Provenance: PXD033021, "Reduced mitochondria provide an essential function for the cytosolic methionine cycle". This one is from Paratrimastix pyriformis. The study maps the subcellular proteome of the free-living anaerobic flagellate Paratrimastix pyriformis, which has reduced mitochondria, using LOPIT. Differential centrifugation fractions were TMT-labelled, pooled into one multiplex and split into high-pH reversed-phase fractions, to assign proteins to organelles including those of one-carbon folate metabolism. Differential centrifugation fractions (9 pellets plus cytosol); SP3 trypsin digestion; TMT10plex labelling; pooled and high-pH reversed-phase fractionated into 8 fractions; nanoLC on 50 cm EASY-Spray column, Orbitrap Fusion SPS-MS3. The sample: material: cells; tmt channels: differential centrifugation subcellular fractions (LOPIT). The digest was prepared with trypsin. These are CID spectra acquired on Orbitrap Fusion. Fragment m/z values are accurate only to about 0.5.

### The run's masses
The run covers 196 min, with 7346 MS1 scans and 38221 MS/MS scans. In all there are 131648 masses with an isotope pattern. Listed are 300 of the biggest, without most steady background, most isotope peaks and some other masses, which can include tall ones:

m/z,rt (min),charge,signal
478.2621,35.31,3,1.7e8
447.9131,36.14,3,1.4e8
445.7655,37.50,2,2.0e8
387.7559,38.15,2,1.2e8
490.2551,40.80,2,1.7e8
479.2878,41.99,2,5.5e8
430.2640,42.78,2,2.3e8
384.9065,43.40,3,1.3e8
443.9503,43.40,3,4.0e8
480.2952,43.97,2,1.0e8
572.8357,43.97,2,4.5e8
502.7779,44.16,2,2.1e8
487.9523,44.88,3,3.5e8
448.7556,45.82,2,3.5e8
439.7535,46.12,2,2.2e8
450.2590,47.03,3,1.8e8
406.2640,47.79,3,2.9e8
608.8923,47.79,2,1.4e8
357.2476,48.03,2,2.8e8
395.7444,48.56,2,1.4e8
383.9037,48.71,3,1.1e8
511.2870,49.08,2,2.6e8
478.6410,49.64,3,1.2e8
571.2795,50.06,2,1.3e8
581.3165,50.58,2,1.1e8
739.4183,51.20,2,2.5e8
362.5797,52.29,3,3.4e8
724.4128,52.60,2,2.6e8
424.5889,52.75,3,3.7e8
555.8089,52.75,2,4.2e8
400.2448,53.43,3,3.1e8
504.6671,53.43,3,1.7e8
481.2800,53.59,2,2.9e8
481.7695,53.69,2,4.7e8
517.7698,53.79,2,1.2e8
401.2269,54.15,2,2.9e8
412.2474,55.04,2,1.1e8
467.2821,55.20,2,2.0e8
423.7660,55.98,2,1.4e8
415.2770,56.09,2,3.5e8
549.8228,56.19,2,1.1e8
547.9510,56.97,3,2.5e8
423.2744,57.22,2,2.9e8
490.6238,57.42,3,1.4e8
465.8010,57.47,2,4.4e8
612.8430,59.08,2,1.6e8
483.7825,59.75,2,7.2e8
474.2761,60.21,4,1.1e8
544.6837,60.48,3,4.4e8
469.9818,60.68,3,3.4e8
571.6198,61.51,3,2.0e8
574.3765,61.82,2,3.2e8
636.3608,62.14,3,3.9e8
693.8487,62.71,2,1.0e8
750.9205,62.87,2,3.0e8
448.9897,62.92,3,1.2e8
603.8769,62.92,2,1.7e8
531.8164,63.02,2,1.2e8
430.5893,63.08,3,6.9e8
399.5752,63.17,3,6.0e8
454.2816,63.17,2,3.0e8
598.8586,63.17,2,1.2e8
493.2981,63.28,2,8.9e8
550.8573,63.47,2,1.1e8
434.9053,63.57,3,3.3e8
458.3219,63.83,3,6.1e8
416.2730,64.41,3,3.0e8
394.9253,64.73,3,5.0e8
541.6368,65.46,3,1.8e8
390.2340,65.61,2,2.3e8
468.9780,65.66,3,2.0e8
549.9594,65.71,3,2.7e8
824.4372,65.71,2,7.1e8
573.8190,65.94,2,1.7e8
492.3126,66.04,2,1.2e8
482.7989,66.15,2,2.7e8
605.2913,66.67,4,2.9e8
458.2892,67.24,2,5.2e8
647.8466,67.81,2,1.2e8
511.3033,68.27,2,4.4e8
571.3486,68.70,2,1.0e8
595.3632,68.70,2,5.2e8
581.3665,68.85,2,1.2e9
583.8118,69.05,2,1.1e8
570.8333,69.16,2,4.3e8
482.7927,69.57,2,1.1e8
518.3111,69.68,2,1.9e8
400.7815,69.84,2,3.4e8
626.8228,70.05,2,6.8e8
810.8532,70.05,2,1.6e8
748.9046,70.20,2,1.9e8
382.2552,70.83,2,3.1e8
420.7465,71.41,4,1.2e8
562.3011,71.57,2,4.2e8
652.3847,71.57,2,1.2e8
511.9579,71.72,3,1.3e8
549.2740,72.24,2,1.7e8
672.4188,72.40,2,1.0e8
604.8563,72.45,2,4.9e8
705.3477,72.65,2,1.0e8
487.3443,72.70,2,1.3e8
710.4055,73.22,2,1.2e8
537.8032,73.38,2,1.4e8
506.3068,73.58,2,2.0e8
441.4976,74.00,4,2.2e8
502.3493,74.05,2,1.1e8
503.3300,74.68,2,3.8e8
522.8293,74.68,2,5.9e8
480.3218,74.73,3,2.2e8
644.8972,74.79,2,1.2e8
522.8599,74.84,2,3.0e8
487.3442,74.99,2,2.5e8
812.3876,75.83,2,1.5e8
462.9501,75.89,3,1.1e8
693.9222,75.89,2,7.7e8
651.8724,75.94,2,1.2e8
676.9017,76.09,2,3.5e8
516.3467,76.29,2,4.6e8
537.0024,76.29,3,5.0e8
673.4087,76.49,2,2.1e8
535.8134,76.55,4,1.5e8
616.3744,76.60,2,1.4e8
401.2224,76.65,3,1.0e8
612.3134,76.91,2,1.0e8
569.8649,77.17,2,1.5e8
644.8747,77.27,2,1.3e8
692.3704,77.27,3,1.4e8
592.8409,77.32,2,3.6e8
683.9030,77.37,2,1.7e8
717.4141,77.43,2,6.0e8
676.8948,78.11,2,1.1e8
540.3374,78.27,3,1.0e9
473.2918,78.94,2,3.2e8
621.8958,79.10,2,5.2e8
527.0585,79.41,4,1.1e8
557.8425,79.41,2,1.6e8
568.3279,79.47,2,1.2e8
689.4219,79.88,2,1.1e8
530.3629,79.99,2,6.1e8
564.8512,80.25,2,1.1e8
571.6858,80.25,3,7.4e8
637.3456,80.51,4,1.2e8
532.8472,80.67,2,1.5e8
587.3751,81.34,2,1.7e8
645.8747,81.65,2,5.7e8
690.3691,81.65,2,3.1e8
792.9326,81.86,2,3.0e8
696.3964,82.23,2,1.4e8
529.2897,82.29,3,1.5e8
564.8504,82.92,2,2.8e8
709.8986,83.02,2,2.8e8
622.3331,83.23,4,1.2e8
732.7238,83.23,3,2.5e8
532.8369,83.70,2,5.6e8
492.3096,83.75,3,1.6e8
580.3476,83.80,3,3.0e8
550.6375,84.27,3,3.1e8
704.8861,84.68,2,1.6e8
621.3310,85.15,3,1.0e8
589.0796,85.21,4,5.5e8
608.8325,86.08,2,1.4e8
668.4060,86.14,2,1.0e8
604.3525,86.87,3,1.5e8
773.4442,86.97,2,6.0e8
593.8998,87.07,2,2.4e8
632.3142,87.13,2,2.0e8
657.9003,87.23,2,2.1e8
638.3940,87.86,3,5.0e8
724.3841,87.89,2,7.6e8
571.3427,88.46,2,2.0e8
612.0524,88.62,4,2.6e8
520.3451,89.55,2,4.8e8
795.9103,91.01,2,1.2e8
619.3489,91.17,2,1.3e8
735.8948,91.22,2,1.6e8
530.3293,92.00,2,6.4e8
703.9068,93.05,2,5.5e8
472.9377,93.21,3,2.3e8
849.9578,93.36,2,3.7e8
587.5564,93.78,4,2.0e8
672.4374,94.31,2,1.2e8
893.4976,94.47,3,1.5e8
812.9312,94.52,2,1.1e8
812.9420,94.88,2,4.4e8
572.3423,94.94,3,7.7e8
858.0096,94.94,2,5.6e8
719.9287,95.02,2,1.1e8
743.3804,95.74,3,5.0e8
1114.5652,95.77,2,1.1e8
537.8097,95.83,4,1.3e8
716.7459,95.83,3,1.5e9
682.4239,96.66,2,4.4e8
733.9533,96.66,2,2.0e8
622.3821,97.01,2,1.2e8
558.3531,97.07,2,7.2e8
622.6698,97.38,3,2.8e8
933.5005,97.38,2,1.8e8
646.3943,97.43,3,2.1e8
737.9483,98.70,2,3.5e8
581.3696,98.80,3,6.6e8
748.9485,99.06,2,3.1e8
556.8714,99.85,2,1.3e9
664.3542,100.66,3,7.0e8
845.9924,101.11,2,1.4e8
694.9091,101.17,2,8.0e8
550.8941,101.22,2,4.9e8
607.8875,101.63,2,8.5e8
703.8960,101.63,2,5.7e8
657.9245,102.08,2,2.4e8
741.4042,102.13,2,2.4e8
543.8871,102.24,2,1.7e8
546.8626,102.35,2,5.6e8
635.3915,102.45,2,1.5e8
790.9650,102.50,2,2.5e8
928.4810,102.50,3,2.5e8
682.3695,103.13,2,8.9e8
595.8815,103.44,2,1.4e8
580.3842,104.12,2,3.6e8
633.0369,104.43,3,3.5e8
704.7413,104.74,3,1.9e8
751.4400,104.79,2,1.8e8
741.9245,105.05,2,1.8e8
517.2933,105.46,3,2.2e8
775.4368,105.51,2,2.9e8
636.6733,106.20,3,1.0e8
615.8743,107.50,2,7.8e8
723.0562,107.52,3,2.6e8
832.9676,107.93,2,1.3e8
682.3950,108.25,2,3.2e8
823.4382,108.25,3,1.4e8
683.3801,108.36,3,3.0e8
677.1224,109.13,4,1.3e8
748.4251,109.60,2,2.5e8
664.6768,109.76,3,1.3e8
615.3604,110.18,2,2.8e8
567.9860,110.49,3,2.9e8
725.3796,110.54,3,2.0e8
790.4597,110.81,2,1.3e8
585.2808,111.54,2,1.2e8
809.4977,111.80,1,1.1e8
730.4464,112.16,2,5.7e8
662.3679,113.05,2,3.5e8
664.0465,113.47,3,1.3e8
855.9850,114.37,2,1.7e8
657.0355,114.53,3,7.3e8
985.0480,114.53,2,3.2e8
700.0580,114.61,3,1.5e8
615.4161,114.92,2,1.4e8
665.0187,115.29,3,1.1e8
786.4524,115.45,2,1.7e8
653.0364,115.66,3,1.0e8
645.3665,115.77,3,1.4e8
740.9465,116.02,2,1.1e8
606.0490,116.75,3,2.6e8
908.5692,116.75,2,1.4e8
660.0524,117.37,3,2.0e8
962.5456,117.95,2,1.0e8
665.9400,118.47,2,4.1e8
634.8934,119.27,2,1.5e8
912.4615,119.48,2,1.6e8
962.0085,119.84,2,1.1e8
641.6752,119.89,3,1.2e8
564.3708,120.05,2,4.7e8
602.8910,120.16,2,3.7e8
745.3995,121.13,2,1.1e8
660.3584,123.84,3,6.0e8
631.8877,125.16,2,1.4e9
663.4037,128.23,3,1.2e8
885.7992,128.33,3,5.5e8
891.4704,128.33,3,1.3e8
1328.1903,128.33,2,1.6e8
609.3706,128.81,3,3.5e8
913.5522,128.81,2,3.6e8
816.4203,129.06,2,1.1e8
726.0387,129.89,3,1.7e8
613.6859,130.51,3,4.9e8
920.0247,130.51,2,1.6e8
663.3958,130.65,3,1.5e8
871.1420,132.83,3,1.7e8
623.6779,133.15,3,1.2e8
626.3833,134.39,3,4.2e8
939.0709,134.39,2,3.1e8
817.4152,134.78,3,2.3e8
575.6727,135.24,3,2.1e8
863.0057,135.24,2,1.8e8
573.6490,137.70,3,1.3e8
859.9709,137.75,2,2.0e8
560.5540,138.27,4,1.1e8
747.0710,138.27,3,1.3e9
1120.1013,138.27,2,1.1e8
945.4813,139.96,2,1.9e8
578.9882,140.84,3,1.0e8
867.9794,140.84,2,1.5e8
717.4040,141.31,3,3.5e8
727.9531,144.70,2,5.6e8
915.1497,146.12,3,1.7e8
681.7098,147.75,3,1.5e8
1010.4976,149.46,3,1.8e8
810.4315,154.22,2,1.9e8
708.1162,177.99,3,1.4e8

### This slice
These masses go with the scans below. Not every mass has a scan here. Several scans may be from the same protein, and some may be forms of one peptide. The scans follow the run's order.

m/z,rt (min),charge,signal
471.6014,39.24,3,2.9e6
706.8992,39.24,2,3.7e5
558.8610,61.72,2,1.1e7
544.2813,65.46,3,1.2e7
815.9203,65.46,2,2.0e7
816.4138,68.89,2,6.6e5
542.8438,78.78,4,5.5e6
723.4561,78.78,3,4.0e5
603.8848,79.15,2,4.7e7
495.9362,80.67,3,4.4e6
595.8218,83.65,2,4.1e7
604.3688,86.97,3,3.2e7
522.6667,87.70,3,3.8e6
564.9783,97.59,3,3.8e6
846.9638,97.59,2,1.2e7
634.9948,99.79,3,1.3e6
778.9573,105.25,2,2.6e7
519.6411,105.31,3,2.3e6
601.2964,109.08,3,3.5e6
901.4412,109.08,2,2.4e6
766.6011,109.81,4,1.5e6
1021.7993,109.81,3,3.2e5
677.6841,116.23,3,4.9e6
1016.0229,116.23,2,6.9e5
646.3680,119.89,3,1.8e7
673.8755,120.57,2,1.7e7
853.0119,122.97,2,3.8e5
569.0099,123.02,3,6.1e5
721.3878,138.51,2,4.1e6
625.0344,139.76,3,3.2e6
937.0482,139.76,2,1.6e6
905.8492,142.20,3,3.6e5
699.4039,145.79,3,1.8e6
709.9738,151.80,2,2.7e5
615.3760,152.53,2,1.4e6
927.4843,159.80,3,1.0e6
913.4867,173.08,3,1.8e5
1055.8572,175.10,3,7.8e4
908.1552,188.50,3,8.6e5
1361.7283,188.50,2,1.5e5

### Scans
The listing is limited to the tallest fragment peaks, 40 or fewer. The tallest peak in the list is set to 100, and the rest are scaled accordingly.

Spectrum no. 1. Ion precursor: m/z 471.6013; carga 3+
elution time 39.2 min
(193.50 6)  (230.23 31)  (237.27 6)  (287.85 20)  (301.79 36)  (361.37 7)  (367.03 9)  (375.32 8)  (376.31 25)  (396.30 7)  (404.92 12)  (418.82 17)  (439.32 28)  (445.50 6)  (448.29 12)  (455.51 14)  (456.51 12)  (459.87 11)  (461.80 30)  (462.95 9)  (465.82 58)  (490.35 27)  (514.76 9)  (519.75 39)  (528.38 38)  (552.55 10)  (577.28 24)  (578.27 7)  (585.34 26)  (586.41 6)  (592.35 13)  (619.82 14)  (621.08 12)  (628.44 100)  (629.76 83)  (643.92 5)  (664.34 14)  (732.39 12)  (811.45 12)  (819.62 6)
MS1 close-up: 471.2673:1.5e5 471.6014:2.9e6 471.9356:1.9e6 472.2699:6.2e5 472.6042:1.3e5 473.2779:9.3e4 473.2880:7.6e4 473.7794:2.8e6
Sequences that fit:
1) [TMT6plex]-RSEFSSNK[TMT6plex]	almost certain, 99%
Matched peaks:
376.31,y1
490.35,y2
577.28,y3
664.34,y4
811.45,y5
514.76,y7(2+)
193.50,b1(2+)
237.27,b2(2+)
301.79,b3(2+)
375.32,b4(2+)
418.82,b5(2+)
519.75,b7(2+)
585.34,b3-NH3
732.39,b4-NH3
465.82,p-H2O(3+)
578.27,y3+i
586.41,b3-NH3+i

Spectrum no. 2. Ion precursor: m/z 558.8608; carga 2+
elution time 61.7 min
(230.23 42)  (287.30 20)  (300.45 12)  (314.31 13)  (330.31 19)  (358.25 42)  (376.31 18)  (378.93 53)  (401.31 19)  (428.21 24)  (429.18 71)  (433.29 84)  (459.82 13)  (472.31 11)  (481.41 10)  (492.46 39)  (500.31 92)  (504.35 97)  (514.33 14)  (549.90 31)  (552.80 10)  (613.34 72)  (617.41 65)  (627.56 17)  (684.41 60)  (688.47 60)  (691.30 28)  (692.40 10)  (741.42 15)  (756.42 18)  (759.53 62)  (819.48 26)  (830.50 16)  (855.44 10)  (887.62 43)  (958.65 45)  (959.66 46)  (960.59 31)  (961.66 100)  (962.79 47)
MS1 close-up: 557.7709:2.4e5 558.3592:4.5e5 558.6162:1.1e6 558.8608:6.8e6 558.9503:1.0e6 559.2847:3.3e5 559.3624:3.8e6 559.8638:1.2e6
Sequences that fit:
1) [TMT6plex]-GAAALAGK[TMT6plex]	almost certain, 99%
Matched peaks:
376.31,y1
433.29,y2
504.35,y3
617.41,y4
688.47,y5
759.53,y6
830.50,y7
287.30,b1
358.25,b2
429.18,b3
500.31,b4
613.34,b5
684.41,b6
741.42,b7
330.31,a2
401.31,a3
472.31,a4
549.90,p-H2O(2+)

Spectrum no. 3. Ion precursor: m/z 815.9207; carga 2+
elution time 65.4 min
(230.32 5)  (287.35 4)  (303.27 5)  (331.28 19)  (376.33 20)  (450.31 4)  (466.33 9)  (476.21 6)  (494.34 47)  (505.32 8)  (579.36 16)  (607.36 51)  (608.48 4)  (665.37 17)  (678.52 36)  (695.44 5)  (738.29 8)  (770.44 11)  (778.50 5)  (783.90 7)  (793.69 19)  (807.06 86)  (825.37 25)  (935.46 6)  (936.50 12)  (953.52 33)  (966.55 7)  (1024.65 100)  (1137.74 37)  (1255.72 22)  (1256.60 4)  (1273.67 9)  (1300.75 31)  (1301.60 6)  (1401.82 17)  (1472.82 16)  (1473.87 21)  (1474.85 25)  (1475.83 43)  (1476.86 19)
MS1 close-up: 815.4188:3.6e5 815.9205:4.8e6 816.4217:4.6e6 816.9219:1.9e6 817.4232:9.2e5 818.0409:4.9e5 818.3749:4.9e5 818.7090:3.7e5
Sequences that fit:
1) [TMT6plex]-TYIAQC[Carbamidomethyl]C[Carbamidomethyl]EK[TMT6plex]	almost certain, 99%
Matched peaks:
376.33,y1
505.32,y2
665.37,y3
825.37,y4
953.52,y5
1024.65,y6
1137.74,y7
1300.75,y8
331.28,b1
494.34,b2
607.36,b3
678.52,b4
966.55,b6
1255.72,b8
935.46,y5-H2O
936.50,y5-NH3
476.21,b2-H2O
303.27,a1
466.33,a2
579.36,a3
778.50,a5
807.06,p-H2O(2+)
608.48,b3+i
1256.60,b8+i
1301.60,y8+i

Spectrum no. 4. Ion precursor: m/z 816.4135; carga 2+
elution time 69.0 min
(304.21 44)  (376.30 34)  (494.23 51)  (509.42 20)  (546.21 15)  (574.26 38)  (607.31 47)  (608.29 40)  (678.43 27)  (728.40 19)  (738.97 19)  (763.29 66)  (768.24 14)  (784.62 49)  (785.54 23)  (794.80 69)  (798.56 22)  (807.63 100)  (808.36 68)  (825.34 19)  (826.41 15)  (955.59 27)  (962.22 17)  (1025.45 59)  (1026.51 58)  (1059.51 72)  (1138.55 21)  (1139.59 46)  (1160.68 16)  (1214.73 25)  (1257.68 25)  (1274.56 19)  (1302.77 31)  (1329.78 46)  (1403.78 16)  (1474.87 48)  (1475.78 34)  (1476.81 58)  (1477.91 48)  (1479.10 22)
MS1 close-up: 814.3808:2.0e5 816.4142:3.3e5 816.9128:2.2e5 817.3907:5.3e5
Against scan 3, this peptide measures about 0.99 Da heavier. The peaks in common include scan 3's b2, b3, b4, y1 and y4.
Sequences that fit:
1) [TMT6plex]-TYIAQ[Deamidated]C[Carbamidomethyl]C[Carbamidomethyl]EK[TMT6plex]	almost certain, 99%
Matched peaks:
376.30,y1
825.34,y4
1025.45,y6
1138.55,y7
494.23,b2
607.31,b3
678.43,b4
807.63,p-H2O(2+)

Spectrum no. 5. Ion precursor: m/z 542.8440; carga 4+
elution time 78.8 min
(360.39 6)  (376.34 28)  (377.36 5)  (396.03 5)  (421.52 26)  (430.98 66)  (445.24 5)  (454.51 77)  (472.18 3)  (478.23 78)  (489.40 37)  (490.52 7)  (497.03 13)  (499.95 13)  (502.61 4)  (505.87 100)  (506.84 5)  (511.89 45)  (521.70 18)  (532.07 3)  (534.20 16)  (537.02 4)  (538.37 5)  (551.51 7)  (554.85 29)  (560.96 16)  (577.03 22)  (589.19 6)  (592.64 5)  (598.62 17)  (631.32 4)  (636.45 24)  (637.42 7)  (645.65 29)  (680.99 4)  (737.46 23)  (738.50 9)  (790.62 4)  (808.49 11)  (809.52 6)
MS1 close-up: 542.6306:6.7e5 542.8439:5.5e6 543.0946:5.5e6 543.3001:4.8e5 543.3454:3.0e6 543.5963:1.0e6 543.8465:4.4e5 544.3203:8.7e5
Sequences that fit:
1) [TMT6plex]-K[TMT6plex]AQVLPGHAATFIK[TMT6plex]	highly likely, 95%
Matched peaks:
376.34,y1
489.40,y2
636.45,y3
737.46,y4
808.49,y5
645.65,b8(2+)
430.98,b8(3+)
680.99,b9(2+)
454.51,b9(3+)
478.23,b10(3+)
511.89,b11(3+)
560.96,b12(3+)
598.62,b13(3+)
499.95,b5(2+) or y7-H2O(2+)
577.03,b7(2+) or y9-H2O(2+)
377.36,y1+i
490.52,y2+i
637.42,y3+i
738.50,y4+i
809.52,y5+i

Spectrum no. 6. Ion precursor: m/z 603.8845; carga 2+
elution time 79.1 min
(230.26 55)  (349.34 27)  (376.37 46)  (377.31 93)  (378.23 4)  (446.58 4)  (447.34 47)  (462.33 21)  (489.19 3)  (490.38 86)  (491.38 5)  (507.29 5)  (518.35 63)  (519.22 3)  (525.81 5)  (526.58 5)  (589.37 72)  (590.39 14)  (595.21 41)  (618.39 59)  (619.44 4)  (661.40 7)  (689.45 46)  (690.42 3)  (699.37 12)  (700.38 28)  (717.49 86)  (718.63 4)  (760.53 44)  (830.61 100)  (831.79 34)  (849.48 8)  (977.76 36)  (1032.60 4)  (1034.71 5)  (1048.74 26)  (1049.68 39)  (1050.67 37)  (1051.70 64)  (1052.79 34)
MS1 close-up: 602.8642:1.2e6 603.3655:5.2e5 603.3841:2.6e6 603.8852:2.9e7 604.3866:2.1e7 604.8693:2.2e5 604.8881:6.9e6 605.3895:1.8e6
Sequences that fit:
1) [TMT6plex]-FIQAAAK[TMT6plex]	almost certain, 99%
Matched peaks:
376.37,y1
447.34,y2
518.35,y3
589.37,y4
717.49,y5
830.61,y6
377.31,b1
490.38,b2
618.39,b3
689.45,b4
760.53,b5
700.38,y5-NH3
349.34,a1
462.33,a2
661.40,a4
595.21,p-H2O(2+)
378.23,b1+i
491.38,b2+i
519.22,y3+i
619.44,b3+i
690.42,b4+i
718.63,y5+i
831.79,y6+i

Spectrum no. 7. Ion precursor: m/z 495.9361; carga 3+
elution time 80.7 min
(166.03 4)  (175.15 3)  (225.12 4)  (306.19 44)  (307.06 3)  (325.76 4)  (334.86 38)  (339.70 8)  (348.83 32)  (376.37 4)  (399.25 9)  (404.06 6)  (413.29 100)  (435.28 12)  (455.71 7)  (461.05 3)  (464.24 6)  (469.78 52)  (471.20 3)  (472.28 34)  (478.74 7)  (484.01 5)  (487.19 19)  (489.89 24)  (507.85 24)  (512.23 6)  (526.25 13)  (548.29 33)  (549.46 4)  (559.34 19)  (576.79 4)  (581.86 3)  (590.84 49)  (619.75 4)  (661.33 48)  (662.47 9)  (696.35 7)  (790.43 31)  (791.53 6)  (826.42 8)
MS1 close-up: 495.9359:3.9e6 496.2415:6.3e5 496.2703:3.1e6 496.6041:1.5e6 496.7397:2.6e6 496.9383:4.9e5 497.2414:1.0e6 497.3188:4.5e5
Sequences that fit:
1) [TMT6plex]-LESHELLEMR	almost certain, 99%
Matched peaks:
175.15,y1
306.19,y2
435.28,y3
548.29,y4
661.33,y5
790.43,y6
464.24,y7(2+)
507.85,y8(2+)
472.28,b2
559.34,b3
696.35,b4
348.83,b4(2+)
413.29,b5(2+)
469.78,b6(2+)
526.25,b7(2+)
590.84,b8(2+)
339.70,b4-H2O(2+)
581.86,b8-H2O(2+)
489.89,p-H2O(3+)
549.46,y4+i
662.47,y5+i
791.53,y6+i

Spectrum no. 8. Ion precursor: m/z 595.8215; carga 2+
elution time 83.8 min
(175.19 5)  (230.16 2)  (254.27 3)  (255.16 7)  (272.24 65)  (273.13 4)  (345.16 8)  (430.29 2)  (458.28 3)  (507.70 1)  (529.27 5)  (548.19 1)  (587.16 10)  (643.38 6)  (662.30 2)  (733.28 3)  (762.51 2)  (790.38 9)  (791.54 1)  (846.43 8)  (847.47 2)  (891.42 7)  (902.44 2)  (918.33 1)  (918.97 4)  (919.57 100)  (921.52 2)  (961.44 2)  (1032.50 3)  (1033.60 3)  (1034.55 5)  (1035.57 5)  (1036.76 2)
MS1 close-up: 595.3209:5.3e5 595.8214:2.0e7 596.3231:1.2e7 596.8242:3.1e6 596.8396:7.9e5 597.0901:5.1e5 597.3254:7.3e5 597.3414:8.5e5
Sequences that fit:
1) [TMT6plex]-DLANFEPR	almost certain, 99%
Matched peaks:
175.19,y1
272.24,y2
662.30,y5
733.28,y6
846.43,y7
345.16,b1
458.28,b2
529.27,b3
643.38,b4
790.38,b5
919.57,b6
254.27,y2-H2O
255.16,y2-NH3
902.44,b6-NH3
430.29,a2
891.42,a6
791.54,b5+i
847.47,y7+i

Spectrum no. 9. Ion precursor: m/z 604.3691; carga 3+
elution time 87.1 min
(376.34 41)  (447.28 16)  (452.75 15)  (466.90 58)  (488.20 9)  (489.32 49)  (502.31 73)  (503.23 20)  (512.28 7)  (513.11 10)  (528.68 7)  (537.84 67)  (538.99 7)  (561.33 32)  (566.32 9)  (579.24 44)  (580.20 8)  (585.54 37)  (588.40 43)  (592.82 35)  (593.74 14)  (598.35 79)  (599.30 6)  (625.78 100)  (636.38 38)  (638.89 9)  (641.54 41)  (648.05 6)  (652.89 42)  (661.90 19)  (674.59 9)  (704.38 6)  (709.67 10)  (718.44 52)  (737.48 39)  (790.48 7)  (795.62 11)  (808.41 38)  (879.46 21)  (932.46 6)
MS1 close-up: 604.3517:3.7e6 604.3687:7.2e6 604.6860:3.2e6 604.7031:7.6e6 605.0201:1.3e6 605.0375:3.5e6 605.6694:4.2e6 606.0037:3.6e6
Compared with scan 5, this peptide measures about 357.26 Da lighter. Recurring here: scan 5's y1, y2, y3, y4 and y5. Shifted by that mass, divided by the ion's charge: that scan's b8(2+) to 466.90 (b7(2+) here), b9(2+) to 502.31 (b8(2+) here).
Sequences that fit:
1) [TMT6plex]-AQVLPGHAATFIK[TMT6plex]	almost certain, 99%
Matched peaks:
376.34,y1
489.32,y2
636.38,y3
737.48,y4
808.41,y5
879.46,y6
641.54,b4
795.62,b6
932.46,b7
466.90,b7(2+)
502.31,b8(2+)
588.40,b10(2+)
661.90,b11(2+)
718.44,b12(2+)
790.48,y5-H2O
709.67,b12-H2O(2+)
598.35,p-H2O(3+)

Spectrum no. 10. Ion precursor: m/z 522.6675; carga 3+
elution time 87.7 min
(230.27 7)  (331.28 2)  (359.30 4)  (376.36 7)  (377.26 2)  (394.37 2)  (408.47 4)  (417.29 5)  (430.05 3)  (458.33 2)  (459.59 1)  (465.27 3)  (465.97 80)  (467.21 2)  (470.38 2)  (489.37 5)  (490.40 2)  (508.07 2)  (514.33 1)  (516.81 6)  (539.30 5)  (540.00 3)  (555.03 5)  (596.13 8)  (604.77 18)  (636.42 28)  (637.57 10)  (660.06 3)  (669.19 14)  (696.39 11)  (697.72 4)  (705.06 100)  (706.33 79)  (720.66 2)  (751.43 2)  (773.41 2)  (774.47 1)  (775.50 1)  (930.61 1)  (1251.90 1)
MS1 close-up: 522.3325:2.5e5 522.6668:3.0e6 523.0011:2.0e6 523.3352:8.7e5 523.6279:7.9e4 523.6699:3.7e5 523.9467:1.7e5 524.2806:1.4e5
Sequences that fit:
1) [TMT6plex]-EVK[TMT6plex]DFLK[TMT6plex]	almost certain, 99%
Matched peaks:
489.37,y2
636.42,y3
751.43,y4
555.03,y5(2+)
604.77,y6(2+)
458.33,b2
408.47,b3(2+)
930.61,b4
465.97,b4(2+)
539.30,b5(2+)
516.81,p-H2O(3+)
490.40,y2+i
637.57,y3+i

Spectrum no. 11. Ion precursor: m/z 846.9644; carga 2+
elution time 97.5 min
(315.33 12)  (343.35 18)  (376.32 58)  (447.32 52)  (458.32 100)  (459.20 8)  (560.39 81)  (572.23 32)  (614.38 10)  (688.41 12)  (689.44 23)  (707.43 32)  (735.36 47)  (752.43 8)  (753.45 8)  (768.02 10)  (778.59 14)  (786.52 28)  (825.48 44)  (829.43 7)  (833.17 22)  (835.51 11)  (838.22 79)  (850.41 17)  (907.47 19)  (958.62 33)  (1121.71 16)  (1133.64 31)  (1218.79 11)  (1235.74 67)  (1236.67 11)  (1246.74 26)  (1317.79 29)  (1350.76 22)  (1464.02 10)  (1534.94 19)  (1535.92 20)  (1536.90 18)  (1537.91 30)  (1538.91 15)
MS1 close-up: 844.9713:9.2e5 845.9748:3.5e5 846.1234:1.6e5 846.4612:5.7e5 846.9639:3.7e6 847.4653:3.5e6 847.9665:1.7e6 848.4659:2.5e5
Sequences that fit:
1) [TMT6plex]-LDNYDGPELAK[TMT6plex]	almost certain, 99%
Matched peaks:
376.32,y1
447.32,y2
560.39,y3
689.44,y4
786.52,y5
958.62,y7
1121.71,y8
1235.74,y9
1350.76,y10
343.35,b1
458.32,b2
572.23,b3
735.36,b4
850.41,b5
907.47,b6
1133.64,b8
1246.74,b9
1317.79,b10
315.33,a1
707.43,a4
838.22,p-H2O(2+)
459.20,b2+i
1236.67,y9+i

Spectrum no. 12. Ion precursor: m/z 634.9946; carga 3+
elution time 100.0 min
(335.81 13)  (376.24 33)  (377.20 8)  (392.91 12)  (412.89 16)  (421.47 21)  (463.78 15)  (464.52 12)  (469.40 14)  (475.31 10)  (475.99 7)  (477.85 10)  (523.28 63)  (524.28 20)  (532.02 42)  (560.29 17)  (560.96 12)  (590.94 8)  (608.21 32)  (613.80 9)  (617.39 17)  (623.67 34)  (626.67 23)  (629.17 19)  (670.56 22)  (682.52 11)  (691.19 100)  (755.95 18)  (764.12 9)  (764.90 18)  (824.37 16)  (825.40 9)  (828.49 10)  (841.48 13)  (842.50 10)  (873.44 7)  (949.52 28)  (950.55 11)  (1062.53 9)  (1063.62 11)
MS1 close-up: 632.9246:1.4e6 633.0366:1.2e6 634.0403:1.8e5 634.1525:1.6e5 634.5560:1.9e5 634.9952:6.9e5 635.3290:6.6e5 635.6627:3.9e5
Sequences that fit:
1) [TMT6plex]-LTC[Carbamidomethyl]SEELGNFM[Oxidation]K[TMT6plex]	almost certain, 99%
Matched peaks:
376.24,y1
523.28,y2
670.56,y3
335.81,y3(2+)
392.91,y4(2+)
841.48,y5
421.47,y5(2+)
477.85,y6(2+)
949.52,b6
475.31,b6(2+)
1062.53,b7
532.02,b7(2+)
560.29,b8(2+)
617.39,b9(2+)
824.37,y5-NH3
608.21,b9-H2O(2+)
691.19,b10(2+) or b4
629.17,p-H2O(3+)
377.20,y1+i
524.28,y2+i
825.40,y5-NH3+i
950.55,b6+i

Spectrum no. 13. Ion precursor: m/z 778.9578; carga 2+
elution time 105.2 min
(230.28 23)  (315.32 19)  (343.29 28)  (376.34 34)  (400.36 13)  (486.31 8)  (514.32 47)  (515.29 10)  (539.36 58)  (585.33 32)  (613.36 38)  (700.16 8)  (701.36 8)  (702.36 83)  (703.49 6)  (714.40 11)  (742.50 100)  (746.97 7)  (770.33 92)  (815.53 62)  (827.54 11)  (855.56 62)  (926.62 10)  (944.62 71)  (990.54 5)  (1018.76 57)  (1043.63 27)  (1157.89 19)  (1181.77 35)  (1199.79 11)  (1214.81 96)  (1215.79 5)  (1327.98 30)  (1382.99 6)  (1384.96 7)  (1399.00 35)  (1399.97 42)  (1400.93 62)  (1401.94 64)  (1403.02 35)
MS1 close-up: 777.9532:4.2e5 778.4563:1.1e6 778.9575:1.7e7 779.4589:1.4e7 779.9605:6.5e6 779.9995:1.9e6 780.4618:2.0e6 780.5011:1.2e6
Sequences that fit:
1) [TMT6plex]-IGNVEIYYK[TMT6plex]	almost certain, 99%
Matched peaks:
376.34,y1
539.36,y2
702.36,y3
815.53,y4
944.62,y5
1043.63,y6
1214.81,y8
343.29,b1
400.36,b2
514.32,b3
613.36,b4
742.50,b5
855.56,b6
1018.76,b7
1181.77,b8
926.62,y5-H2O
315.32,a1
486.31,a3
714.40,a5
827.54,a6
990.54,a7
770.33,p-H2O(2+)
515.29,b3+i
703.49,y3+i
1215.79,y8+i

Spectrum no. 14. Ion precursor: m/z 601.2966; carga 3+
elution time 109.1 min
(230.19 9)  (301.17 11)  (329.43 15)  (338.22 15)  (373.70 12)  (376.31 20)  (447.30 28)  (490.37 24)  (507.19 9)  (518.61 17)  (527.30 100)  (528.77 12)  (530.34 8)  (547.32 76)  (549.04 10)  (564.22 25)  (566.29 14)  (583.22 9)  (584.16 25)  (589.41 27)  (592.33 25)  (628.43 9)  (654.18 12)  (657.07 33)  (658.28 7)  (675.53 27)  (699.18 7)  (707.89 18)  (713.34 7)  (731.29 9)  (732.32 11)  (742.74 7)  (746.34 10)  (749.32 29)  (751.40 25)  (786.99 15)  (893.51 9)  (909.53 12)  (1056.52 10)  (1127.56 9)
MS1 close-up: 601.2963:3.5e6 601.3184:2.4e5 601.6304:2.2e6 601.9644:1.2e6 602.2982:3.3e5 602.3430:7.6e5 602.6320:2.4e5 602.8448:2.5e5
Sequences that fit:
1) NDASTLFC[Carbamidomethyl]FAQGNK[TMT6plex]	almost certain, 99%
Matched peaks:
376.31,y1
490.37,y2
547.32,y3
675.53,y4
338.22,y4(2+)
746.34,y5
373.70,y5(2+)
893.51,y6
447.30,y6(2+)
527.30,y7(2+)
707.89,y10(2+)
751.40,y11(2+)
786.99,y12(2+)
230.19,b2
301.17,b3
749.32,b7
909.53,b8
1056.52,b9
528.77,b9(2+)
1127.56,b10
564.22,b10(2+)
628.43,b11(2+)
657.07,b12(2+)
530.34,y3-NH3
699.18,y10-H2O(2+)
731.29,b7-H2O

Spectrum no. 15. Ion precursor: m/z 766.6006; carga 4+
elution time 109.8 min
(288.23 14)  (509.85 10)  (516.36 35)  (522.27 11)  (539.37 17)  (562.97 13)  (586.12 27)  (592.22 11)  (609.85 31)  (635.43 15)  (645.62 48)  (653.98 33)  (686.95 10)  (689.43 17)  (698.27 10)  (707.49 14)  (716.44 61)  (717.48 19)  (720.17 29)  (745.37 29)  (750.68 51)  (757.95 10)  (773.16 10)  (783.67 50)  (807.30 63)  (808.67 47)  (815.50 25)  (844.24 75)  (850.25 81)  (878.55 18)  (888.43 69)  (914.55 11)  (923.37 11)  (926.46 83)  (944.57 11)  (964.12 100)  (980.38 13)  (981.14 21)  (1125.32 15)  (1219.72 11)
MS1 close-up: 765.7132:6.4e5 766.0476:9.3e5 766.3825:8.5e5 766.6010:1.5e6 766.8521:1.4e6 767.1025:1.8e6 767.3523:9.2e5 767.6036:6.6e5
Sequences that fit:
1) [TMT6plex]-DHLYHDC[Carbamidomethyl]MATAAASADC[Carbamidomethyl]EVAEDLLR	almost certain, 99%
Matched peaks:
288.23,y2
516.36,y4
645.62,y5
716.44,y6
815.50,y7
944.57,y8
1219.72,y10
689.43,y12(2+)
686.95,b9(2+)
773.16,b11(2+)
808.67,b12(2+)
539.37,b12(3+)
844.24,b13(2+)
562.97,b13(3+)
592.22,b14(3+)
923.37,b15(2+)
980.38,b16(2+)
653.98,b16(3+)
707.49,b17(3+)
1125.32,b18(2+)
750.68,b18(3+)
783.67,b19(3+)
807.30,b20(3+)
850.25,b21(3+)
888.43,b22(3+)
964.12,b24(3+)
586.12,b7(2+) or b14-H2O(3+)
926.46,b23(3+) or y8-H2O
717.48,y6+i

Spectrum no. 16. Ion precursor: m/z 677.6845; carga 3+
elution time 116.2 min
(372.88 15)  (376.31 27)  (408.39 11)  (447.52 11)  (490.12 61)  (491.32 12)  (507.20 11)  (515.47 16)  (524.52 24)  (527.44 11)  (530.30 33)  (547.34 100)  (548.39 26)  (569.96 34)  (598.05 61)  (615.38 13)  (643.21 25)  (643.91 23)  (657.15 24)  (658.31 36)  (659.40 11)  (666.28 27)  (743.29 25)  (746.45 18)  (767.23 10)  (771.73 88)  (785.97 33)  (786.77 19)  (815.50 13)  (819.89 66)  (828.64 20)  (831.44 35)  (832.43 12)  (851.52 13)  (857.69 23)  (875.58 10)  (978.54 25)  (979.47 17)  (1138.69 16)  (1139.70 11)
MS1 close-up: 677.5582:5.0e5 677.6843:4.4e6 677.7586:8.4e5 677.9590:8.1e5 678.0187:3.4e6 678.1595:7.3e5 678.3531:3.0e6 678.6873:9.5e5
Compared with scan 14, the neutral mass is about 229.16 Da heavier. Shared peaks include that scan's y1, y3, y5, y6(2+) and y7(2+). Shifted by that mass, divided by the ion's charge: scan 14's b3 to 530.30, b7 to 978.54, b8 to 1138.69, b9(2+) to 643.21, b12(2+) to 771.73.
Sequences that fit:
1) [TMT6plex]-NDASTLFC[Carbamidomethyl]FAQGNK[TMT6plex]	almost certain, 99%
Matched peaks:
376.31,y1
547.34,y3
746.45,y5
447.52,y6(2+)
527.44,y7(2+)
530.30,b3
831.44,b6
978.54,b7
490.12,b7(2+)
1138.69,b8
569.96,b8(2+)
643.21,b9(2+)
771.73,b12(2+)
828.64,b13(2+)
875.58,y6-H2O
548.39,y3+i
832.43,b6+i
979.47,b7+i
1139.70,b8+i

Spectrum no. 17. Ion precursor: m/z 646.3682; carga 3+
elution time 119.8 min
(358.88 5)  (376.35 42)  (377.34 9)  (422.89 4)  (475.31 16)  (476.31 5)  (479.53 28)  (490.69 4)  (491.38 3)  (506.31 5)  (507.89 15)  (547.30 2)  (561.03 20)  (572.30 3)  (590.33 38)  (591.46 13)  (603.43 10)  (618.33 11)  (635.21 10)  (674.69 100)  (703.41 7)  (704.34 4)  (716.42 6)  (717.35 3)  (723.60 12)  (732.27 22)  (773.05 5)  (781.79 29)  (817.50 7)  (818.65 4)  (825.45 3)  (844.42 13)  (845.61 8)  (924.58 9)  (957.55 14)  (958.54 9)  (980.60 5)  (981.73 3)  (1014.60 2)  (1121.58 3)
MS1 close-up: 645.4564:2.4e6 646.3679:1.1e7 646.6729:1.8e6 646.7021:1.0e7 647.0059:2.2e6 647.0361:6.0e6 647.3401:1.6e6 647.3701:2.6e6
Sequences that fit:
1) [TMT6plex]-GQGMIQIYNLDVK[TMT6plex]	almost certain, 99%
Matched peaks:
376.35,y1
475.31,y2
590.33,y3
703.41,y4
817.50,y5
980.60,y6
490.69,y6(2+)
547.30,y7(2+)
603.43,b4
716.42,b5
844.42,b6
422.89,b6(2+)
957.55,b7
479.53,b7(2+)
561.03,b8(2+)
674.69,b10(2+)
732.27,b11(2+)
781.79,b12(2+)
572.30,y3-H2O
377.34,y1+i
476.31,y2+i
591.46,y3+i
717.35,b5+i
818.65,y5+i
845.61,b6+i
958.54,b7+i
981.73,y6+i

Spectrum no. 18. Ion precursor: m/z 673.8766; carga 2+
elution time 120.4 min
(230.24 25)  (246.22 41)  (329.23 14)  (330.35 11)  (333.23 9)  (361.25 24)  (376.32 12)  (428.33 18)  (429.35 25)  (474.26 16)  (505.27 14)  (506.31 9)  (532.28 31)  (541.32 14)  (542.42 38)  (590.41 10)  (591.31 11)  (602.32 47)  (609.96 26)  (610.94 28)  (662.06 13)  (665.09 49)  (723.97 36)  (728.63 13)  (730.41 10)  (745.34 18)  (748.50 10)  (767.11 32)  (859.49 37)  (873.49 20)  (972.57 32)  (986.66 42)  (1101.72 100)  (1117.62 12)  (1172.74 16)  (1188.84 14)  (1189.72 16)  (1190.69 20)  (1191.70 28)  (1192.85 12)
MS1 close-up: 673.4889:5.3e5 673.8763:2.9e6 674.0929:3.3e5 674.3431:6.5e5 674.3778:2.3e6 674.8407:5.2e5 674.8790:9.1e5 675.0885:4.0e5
Sequences that fit:
1) [TMT6plex]-MLQAWLEAR	almost certain, 99%
Matched peaks:
246.22,y2
745.34,y6
873.49,y7
986.66,y8
361.25,b1
474.26,b2
602.32,b3
859.49,b5
972.57,b6
1101.72,b7
1172.74,b8
333.23,a1
665.09,p-H2O(2+)

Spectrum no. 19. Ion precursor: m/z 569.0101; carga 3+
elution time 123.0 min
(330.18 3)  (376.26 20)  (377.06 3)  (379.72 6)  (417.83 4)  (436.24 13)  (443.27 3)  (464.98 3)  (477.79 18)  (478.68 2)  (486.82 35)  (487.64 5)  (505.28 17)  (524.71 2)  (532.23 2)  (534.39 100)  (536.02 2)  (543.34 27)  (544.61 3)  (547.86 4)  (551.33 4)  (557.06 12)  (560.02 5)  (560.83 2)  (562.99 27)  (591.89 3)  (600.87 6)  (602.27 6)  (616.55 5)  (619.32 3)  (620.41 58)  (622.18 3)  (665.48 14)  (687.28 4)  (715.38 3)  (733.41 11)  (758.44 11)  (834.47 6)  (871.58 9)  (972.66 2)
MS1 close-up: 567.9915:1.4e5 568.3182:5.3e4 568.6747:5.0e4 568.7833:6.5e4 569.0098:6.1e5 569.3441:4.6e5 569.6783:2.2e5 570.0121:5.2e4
Sequences that fit:
1) [TMT6plex]-SSIVAALTLDEK[TMT6plex]	almost certain, 99%
Matched peaks:
376.26,y1
505.28,y2
620.41,y3
733.41,y4
834.47,y5
417.83,y5(2+)
687.28,b5
758.44,b6
379.72,b6(2+)
871.58,b7
436.24,b7(2+)
972.66,b8
486.82,b8(2+)
543.34,b9(2+)
600.87,b10(2+)
665.48,b11(2+)
602.27,y3-H2O
715.38,y4-H2O
477.79,b8-H2O(2+)
534.39,b9-H2O(2+)
591.89,b10-H2O(2+)
562.99,p-H2O(3+)
377.06,y1+i

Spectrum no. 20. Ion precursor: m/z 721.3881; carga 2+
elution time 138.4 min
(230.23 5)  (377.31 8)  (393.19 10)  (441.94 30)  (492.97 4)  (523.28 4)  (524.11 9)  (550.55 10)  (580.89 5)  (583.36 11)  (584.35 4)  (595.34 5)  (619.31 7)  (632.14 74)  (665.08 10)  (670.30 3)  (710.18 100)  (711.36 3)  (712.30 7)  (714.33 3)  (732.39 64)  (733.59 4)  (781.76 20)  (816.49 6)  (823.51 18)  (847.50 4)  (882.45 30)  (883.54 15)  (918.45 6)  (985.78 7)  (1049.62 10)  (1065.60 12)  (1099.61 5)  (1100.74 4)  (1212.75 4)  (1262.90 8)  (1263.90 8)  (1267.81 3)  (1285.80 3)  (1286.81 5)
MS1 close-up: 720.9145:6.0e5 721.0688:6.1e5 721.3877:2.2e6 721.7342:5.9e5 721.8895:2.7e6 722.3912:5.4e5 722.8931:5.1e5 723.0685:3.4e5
Sequences that fit:
1) [TMT6plex]-FFADLPEAFR	almost certain, 99%
Matched peaks:
393.19,y3
619.31,y5
732.39,y6
847.50,y7
918.45,y8
1065.60,y9
377.31,b1
524.11,b2
595.34,b3
710.18,b4
823.51,b5
1049.62,b7
1267.81,b9
714.33,y6-H2O
712.30,p-H2O(2+)
711.36,b4+i
733.59,y6+i

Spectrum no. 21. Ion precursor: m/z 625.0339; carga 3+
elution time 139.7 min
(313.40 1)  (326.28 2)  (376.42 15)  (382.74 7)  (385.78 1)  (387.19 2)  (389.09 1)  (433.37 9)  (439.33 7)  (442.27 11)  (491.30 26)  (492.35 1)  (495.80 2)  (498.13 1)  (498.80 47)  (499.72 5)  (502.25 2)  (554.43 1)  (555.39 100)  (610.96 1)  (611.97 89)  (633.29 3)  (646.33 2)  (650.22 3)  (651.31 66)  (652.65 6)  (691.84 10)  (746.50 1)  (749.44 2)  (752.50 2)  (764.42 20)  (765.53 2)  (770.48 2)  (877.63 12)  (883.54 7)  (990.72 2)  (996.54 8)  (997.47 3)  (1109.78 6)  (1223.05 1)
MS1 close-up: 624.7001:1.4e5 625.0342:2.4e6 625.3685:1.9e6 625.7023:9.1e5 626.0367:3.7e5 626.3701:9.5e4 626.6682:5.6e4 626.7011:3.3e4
Sequences that fit:
1) [TMT6plex]-IDPQSLIILC[Carbamidomethyl]DK[TMT6plex]	almost certain, 99%
Matched peaks:
376.42,y1
491.30,y2
651.31,y3
326.28,y3(2+)
764.42,y4
382.74,y4(2+)
877.63,y5
439.33,y5(2+)
883.54,b6
442.27,b6(2+)
996.54,b7
498.80,b7(2+)
1109.78,b8
611.97,b9(2+)
691.84,b10(2+)
633.29,y3-H2O
433.37,b6-H2O(2+)
555.39,b3 or b8(2+)
492.35,y2+i
765.53,y4+i
997.47,b7+i

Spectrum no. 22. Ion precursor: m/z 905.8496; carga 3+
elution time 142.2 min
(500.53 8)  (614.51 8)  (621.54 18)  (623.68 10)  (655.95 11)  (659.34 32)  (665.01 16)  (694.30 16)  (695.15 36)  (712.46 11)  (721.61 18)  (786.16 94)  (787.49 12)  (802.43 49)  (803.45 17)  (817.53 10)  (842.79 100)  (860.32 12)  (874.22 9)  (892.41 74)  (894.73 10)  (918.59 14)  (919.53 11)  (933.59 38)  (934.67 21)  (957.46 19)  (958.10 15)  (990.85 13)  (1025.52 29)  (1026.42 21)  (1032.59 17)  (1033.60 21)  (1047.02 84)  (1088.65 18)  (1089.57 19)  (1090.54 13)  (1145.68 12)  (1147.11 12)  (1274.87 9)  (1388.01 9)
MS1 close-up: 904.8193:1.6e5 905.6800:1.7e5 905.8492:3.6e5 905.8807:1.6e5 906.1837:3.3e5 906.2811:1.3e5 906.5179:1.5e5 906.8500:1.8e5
Sequences that fit:
1) [TMT6plex]-GK[TMT6plex]LNQLESLELVMPIMQTGR	highly likely, 90%
Matched peaks:
802.43,y7
933.59,y8
1032.59,y9
1145.68,y10
1274.87,y11
694.30,y12(2+)
500.53,b5(2+)
621.54,b7(2+)
665.01,b8(2+)
721.61,b9(2+)
786.16,b10(2+)
842.79,b11(2+)
892.41,b12(2+)
957.46,b13(2+)
803.45,y7+i
934.67,y8+i

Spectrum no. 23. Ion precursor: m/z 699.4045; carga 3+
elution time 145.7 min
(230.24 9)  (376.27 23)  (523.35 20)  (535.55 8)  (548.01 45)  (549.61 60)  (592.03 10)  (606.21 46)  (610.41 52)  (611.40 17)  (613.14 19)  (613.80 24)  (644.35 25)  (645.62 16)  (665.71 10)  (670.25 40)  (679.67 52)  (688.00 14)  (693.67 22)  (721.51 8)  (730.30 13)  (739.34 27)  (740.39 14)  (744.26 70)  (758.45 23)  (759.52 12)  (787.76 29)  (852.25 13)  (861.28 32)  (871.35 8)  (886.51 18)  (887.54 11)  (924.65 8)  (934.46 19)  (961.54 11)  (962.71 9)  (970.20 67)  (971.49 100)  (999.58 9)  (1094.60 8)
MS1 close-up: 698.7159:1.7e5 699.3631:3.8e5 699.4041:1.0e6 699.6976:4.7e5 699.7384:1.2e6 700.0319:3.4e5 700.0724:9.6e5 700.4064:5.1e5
Sequences that fit:
1) [TMT6plex]-FGPRPLAELFESFK[TMT6plex]	highly likely, 90%
Matched peaks:
376.27,y1
523.35,y2
610.41,y3
739.34,y4
886.51,y5
999.58,y6
549.61,b8(2+)
606.21,b9(2+)
679.67,b10(2+)
744.26,b11(2+)
787.76,b12(2+)
861.28,b13(2+)
721.51,y4-H2O
693.67,p-H2O(3+)
611.40,y3+i
740.39,y4+i
887.54,y5+i

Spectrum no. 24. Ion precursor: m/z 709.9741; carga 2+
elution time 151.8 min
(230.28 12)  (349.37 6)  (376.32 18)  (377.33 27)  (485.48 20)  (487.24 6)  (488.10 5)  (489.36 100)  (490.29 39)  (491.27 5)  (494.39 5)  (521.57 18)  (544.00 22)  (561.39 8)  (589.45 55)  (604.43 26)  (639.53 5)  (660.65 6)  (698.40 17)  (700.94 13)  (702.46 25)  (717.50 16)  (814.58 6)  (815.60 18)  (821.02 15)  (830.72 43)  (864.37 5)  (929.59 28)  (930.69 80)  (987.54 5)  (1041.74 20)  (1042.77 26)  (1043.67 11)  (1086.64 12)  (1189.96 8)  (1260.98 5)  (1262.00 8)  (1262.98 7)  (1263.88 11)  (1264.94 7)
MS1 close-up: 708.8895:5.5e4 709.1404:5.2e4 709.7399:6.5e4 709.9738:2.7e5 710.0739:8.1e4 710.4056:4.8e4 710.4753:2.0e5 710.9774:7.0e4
Sequences that fit:
1) [TMT6plex]-FLVIIDLK[TMT6plex]	almost certain, 99%
Matched peaks:
376.32,y1
489.36,y2
604.43,y3
717.50,y4
830.72,y5
929.59,y6
1042.77,y7
377.33,b1
589.45,b3
702.46,b4
815.60,b5
930.69,b6
349.37,a1
561.39,a3
700.94,p-H2O(2+)

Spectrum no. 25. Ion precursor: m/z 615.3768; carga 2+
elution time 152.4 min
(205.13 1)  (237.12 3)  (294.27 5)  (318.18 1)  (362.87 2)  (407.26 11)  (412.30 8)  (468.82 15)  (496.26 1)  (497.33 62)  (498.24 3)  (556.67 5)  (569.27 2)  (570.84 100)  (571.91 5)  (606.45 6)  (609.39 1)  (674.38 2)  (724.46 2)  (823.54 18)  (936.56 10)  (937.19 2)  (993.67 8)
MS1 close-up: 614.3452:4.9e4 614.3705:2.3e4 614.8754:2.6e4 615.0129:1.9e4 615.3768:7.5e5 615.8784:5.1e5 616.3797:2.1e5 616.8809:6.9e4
Sequences that fit:
1) [TMT6plex]-LVNPAVIGFA	almost certain, 99%
Matched peaks:
237.12,y2
294.27,y3
407.26,y4
724.46,b5
823.54,b6
936.56,b7
993.67,b8
606.45,p-H2O(2+)

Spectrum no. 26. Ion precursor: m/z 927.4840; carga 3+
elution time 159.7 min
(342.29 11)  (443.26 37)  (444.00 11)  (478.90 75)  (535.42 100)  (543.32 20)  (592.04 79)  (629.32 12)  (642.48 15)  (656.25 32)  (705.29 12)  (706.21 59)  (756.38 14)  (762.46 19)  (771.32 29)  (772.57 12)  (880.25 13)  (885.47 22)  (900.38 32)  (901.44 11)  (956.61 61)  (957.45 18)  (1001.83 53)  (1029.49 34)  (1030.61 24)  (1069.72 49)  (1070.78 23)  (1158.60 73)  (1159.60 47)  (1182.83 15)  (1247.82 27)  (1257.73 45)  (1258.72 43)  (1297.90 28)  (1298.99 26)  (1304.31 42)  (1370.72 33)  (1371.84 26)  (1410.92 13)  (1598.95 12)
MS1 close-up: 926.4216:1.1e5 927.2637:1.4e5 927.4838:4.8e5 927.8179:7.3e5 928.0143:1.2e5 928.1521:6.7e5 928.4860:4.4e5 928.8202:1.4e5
Sequences that fit:
1) [TMT6plex]-IAEVNEALIDILVEEEDC[Carbamidomethyl]HALR	almost certain, 99%
Matched peaks:
656.25,y5
771.32,y6
900.38,y7
1029.49,y8
1158.60,y9
1257.73,y10
629.32,y10(2+)
1370.72,y11
1598.95,y13
543.32,b3
642.48,b4
756.38,b5
885.47,b6
956.61,b7
478.90,b7(2+)
1069.72,b8
535.42,b8(2+)
1182.83,b9
592.04,b9(2+)
1297.90,b10
1410.92,b11
706.21,b11(2+)
762.46,b12(2+)
342.29,y3-NH3
901.44,y7+i
957.45,b7+i
1030.61,y8+i
1070.78,b8+i
1159.60,y9+i
1258.72,y10+i
1298.99,b10+i
1371.84,y11+i

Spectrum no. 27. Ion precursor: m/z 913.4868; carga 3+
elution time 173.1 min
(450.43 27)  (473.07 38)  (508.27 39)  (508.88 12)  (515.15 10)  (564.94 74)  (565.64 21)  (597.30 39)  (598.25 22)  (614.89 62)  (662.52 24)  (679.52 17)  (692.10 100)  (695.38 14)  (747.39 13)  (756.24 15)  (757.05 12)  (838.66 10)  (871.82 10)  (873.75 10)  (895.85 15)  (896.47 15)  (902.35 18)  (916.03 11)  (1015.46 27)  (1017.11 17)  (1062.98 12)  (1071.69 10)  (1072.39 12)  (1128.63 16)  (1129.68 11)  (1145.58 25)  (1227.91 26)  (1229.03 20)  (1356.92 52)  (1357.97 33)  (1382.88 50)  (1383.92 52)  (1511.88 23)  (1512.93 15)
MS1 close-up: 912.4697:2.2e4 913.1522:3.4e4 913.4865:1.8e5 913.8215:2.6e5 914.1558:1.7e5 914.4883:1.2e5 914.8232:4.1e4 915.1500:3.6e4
Sequences that fit:
1) [TMT6plex]-LATFPQGALVEPGEIM[Oxidation]ELFFQR	highly likely, 90%
Matched peaks:
450.43,y3
597.30,y4
1382.88,y11
692.10,y11(2+)
1511.88,y12
662.52,b4
473.07,b7(2+)
564.94,b9(2+)
1227.91,b10
1356.92,b11
756.24,b13(2+)
1015.46,b17(2+)
1071.69,b18(2+)
1145.58,b19(2+)
1062.98,b18-H2O(2+)
1229.03,b10+i
1357.97,b11+i
1383.92,y11+i
1512.93,y12+i

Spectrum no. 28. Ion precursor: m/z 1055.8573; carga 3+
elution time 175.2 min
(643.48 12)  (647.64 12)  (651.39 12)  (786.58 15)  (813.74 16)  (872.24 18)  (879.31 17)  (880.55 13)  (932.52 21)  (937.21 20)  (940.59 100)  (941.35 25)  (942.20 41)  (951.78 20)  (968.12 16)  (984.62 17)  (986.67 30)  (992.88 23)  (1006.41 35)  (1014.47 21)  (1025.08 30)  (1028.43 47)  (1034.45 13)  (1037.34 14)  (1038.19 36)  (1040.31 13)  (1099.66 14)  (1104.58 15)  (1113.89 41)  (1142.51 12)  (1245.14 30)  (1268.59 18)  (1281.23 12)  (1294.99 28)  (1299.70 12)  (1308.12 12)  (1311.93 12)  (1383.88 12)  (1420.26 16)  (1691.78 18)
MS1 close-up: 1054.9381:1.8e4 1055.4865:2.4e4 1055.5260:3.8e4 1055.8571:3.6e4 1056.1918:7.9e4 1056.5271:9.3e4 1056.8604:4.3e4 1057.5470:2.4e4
Sequences that fit:
1) [TMT6plex]-N[Deamidated]GDIFYPPEFAQDFPVAM[Oxidation]EFVEK[TMT6plex]	about even, 45%
Matched peaks:
1113.89,y17(2+)
1268.59,y19(2+)
940.59,b6
1037.34,b7
1034.45,b16(2+)
1104.58,y17-H2O(2+)

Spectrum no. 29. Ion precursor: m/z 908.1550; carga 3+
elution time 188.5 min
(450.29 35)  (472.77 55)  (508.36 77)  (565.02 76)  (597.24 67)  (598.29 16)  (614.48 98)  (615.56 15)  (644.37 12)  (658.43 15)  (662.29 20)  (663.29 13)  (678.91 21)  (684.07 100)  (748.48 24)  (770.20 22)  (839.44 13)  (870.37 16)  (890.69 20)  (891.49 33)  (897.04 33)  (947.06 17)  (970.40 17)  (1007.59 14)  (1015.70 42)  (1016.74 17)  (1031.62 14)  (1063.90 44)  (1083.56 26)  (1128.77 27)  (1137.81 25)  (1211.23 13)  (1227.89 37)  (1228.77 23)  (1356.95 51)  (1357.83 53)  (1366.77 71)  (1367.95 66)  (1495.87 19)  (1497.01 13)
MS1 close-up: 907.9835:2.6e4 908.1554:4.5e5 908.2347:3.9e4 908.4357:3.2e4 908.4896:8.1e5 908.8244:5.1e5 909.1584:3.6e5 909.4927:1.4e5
Compared with scan 27, the neutral mass is about 16.00 Da lighter. Recurring here: scan 27's b4, b10, b11, y3 and y4. Shifted by that mass, divided by the ion's charge: scan 27's b18(2+) to 1063.90, y11 to 1366.77, y11(2+) to 684.07, y12 to 1495.87.
Sequences that fit:
1) [TMT6plex]-LATFPQGALVEPGEIMELFFQR	highly likely, 90%
Matched peaks:
450.29,y3
597.24,y4
839.44,y6
970.40,y7
1083.56,y8
1366.77,y11
684.07,y11(2+)
1495.87,y12
748.48,y12(2+)
662.29,b4
1015.70,b8
1128.77,b9
1227.89,b10
1356.95,b11
678.91,b11(2+)
1063.90,b18(2+)
644.37,b4-H2O
598.29,y4+i
1016.74,b8+i
1228.77,b10+i
1357.83,b11+i
1367.95,y11+i
1497.01,y12+i

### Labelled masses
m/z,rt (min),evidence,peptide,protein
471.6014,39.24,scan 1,[TMT6plex]-RSEFSSNK[TMT6plex],Clathrin heavy chain (A0ABQ8U846)
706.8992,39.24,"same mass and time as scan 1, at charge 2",[TMT6plex]-RSEFSSNK[TMT6plex],Clathrin heavy chain (A0ABQ8U846)
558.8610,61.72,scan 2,[TMT6plex]-GAAALAGK[TMT6plex],Clathrin heavy chain (A0ABQ8U846)
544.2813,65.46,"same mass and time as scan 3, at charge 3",[TMT6plex]-TYIAQC[Carbamidomethyl]C[Carbamidomethyl]EK[TMT6plex],Clathrin heavy chain (A0ABQ8U846)
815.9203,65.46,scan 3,[TMT6plex]-TYIAQC[Carbamidomethyl]C[Carbamidomethyl]EK[TMT6plex],Clathrin heavy chain (A0ABQ8U846)
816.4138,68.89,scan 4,[TMT6plex]-TYIAQ[Deamidated]C[Carbamidomethyl]C[Carbamidomethyl]EK[TMT6plex],Clathrin heavy chain (A0ABQ8U846)
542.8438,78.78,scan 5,[TMT6plex]-K[TMT6plex]AQVLPGHAATFIK[TMT6plex],Clathrin heavy chain (A0ABQ8U846)
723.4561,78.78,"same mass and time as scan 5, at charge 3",[TMT6plex]-K[TMT6plex]AQVLPGHAATFIK[TMT6plex],Clathrin heavy chain (A0ABQ8U846)
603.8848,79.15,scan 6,[TMT6plex]-FIQAAAK[TMT6plex],Clathrin heavy chain (A0ABQ8U846)
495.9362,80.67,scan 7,[TMT6plex]-LESHELLEMR,Clathrin heavy chain (A0ABQ8U846)
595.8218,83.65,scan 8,[TMT6plex]-DLANFEPR,Clathrin heavy chain (A0ABQ8U846)
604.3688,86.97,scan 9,[TMT6plex]-AQVLPGHAATFIK[TMT6plex],Clathrin heavy chain (A0ABQ8U846)
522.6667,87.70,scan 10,[TMT6plex]-EVK[TMT6plex]DFLK[TMT6plex],Clathrin heavy chain (A0ABQ8U846)
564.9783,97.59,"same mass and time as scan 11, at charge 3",[TMT6plex]-LDNYDGPELAK[TMT6plex],Clathrin heavy chain (A0ABQ8U846)
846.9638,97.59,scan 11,[TMT6plex]-LDNYDGPELAK[TMT6plex],Clathrin heavy chain (A0ABQ8U846)
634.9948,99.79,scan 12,[TMT6plex]-LTC[Carbamidomethyl]SEELGNFM[Oxidation]K[TMT6plex],Clathrin heavy chain (A0ABQ8U846)
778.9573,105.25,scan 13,[TMT6plex]-IGNVEIYYK[TMT6plex],Clathrin heavy chain (A0ABQ8U846)
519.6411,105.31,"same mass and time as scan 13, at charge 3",[TMT6plex]-IGNVEIYYK[TMT6plex],Clathrin heavy chain (A0ABQ8U846)
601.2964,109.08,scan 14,NDASTLFC[Carbamidomethyl]FAQGNK[TMT6plex],Clathrin heavy chain (A0ABQ8U846)
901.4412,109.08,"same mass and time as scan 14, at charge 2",NDASTLFC[Carbamidomethyl]FAQGNK[TMT6plex],Clathrin heavy chain (A0ABQ8U846)
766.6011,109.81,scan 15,[TMT6plex]-DHLYHDC[Carbamidomethyl]MATAAASADC[Carbamidomethyl]EVAEDLLR,Clathrin heavy chain (A0ABQ8U846)
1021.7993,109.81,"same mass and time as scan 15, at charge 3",[TMT6plex]-DHLYHDC[Carbamidomethyl]MATAAASADC[Carbamidomethyl]EVAEDLLR,Clathrin heavy chain (A0ABQ8U846)
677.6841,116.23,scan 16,[TMT6plex]-NDASTLFC[Carbamidomethyl]FAQGNK[TMT6plex],Clathrin heavy chain (A0ABQ8U846)
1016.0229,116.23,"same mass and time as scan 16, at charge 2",[TMT6plex]-NDASTLFC[Carbamidomethyl]FAQGNK[TMT6plex],Clathrin heavy chain (A0ABQ8U846)
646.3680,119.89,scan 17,[TMT6plex]-GQGMIQIYNLDVK[TMT6plex],Clathrin heavy chain (A0ABQ8U846)
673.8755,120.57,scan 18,[TMT6plex]-MLQAWLEAR,Clathrin heavy chain (A0ABQ8U846)
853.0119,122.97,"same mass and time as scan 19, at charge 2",[TMT6plex]-SSIVAALTLDEK[TMT6plex],Clathrin heavy chain (A0ABQ8U846)
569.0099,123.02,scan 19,[TMT6plex]-SSIVAALTLDEK[TMT6plex],Clathrin heavy chain (A0ABQ8U846)
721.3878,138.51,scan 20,[TMT6plex]-FFADLPEAFR,Clathrin heavy chain (A0ABQ8U846)
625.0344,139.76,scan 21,[TMT6plex]-IDPQSLIILC[Carbamidomethyl]DK[TMT6plex],Clathrin heavy chain (A0ABQ8U846)
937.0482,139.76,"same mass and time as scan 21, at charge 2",[TMT6plex]-IDPQSLIILC[Carbamidomethyl]DK[TMT6plex],Clathrin heavy chain (A0ABQ8U846)
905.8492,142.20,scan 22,[TMT6plex]-GK[TMT6plex]LNQLESLELVMPIMQTGR,Clathrin heavy chain (A0ABQ8U846)
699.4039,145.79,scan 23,[TMT6plex]-FGPRPLAELFESFK[TMT6plex],Clathrin heavy chain (A0ABQ8U846)
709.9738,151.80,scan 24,[TMT6plex]-FLVIIDLK[TMT6plex],Clathrin heavy chain (A0ABQ8U846)
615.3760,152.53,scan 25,[TMT6plex]-LVNPAVIGFA,Clathrin heavy chain (A0ABQ8U846)
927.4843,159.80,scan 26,[TMT6plex]-IAEVNEALIDILVEEEDC[Carbamidomethyl]HALR,Clathrin heavy chain (A0ABQ8U846)
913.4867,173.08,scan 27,[TMT6plex]-LATFPQGALVEPGEIM[Oxidation]ELFFQR,Clathrin heavy chain (A0ABQ8U846)
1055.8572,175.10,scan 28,[TMT6plex]-N[Deamidated]GDIFYPPEFAQDFPVAM[Oxidation]EFVEK[TMT6plex] (only a guess),"Clathrin heavy chain (A0ABQ8U846), if the peptide is right"
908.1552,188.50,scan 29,[TMT6plex]-LATFPQGALVEPGEIMELFFQR,Clathrin heavy chain (A0ABQ8U846)
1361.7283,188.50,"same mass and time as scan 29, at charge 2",[TMT6plex]-LATFPQGALVEPGEIMELFFQR,Clathrin heavy chain (A0ABQ8U846)

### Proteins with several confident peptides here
- Scans 1, 2, 3, 4, 5, 6, 7, 8, 9, 10, 11, 12, 13, 14, 15, 16, 17, 18, 19, 20, 21, 22, 23, 24, 25, 26, 27 and 29: 25 peptides of Clathrin heavy chain (PAPYR_10260, A0ABQ8U846). These scans cover residues 18-27, 48-55, 84-96, 190-203, 210-223, 416-435, 448-459, 519-548, 603-611, 685-698, 708-719, 725-731, 744-758, 762-773, 850-858, 1009-1016, 1041-1051, 1410-1418, 1472-1493, 1511-1520 and 1543-1577 of its 1696 residues. Scan 28 may belong here too.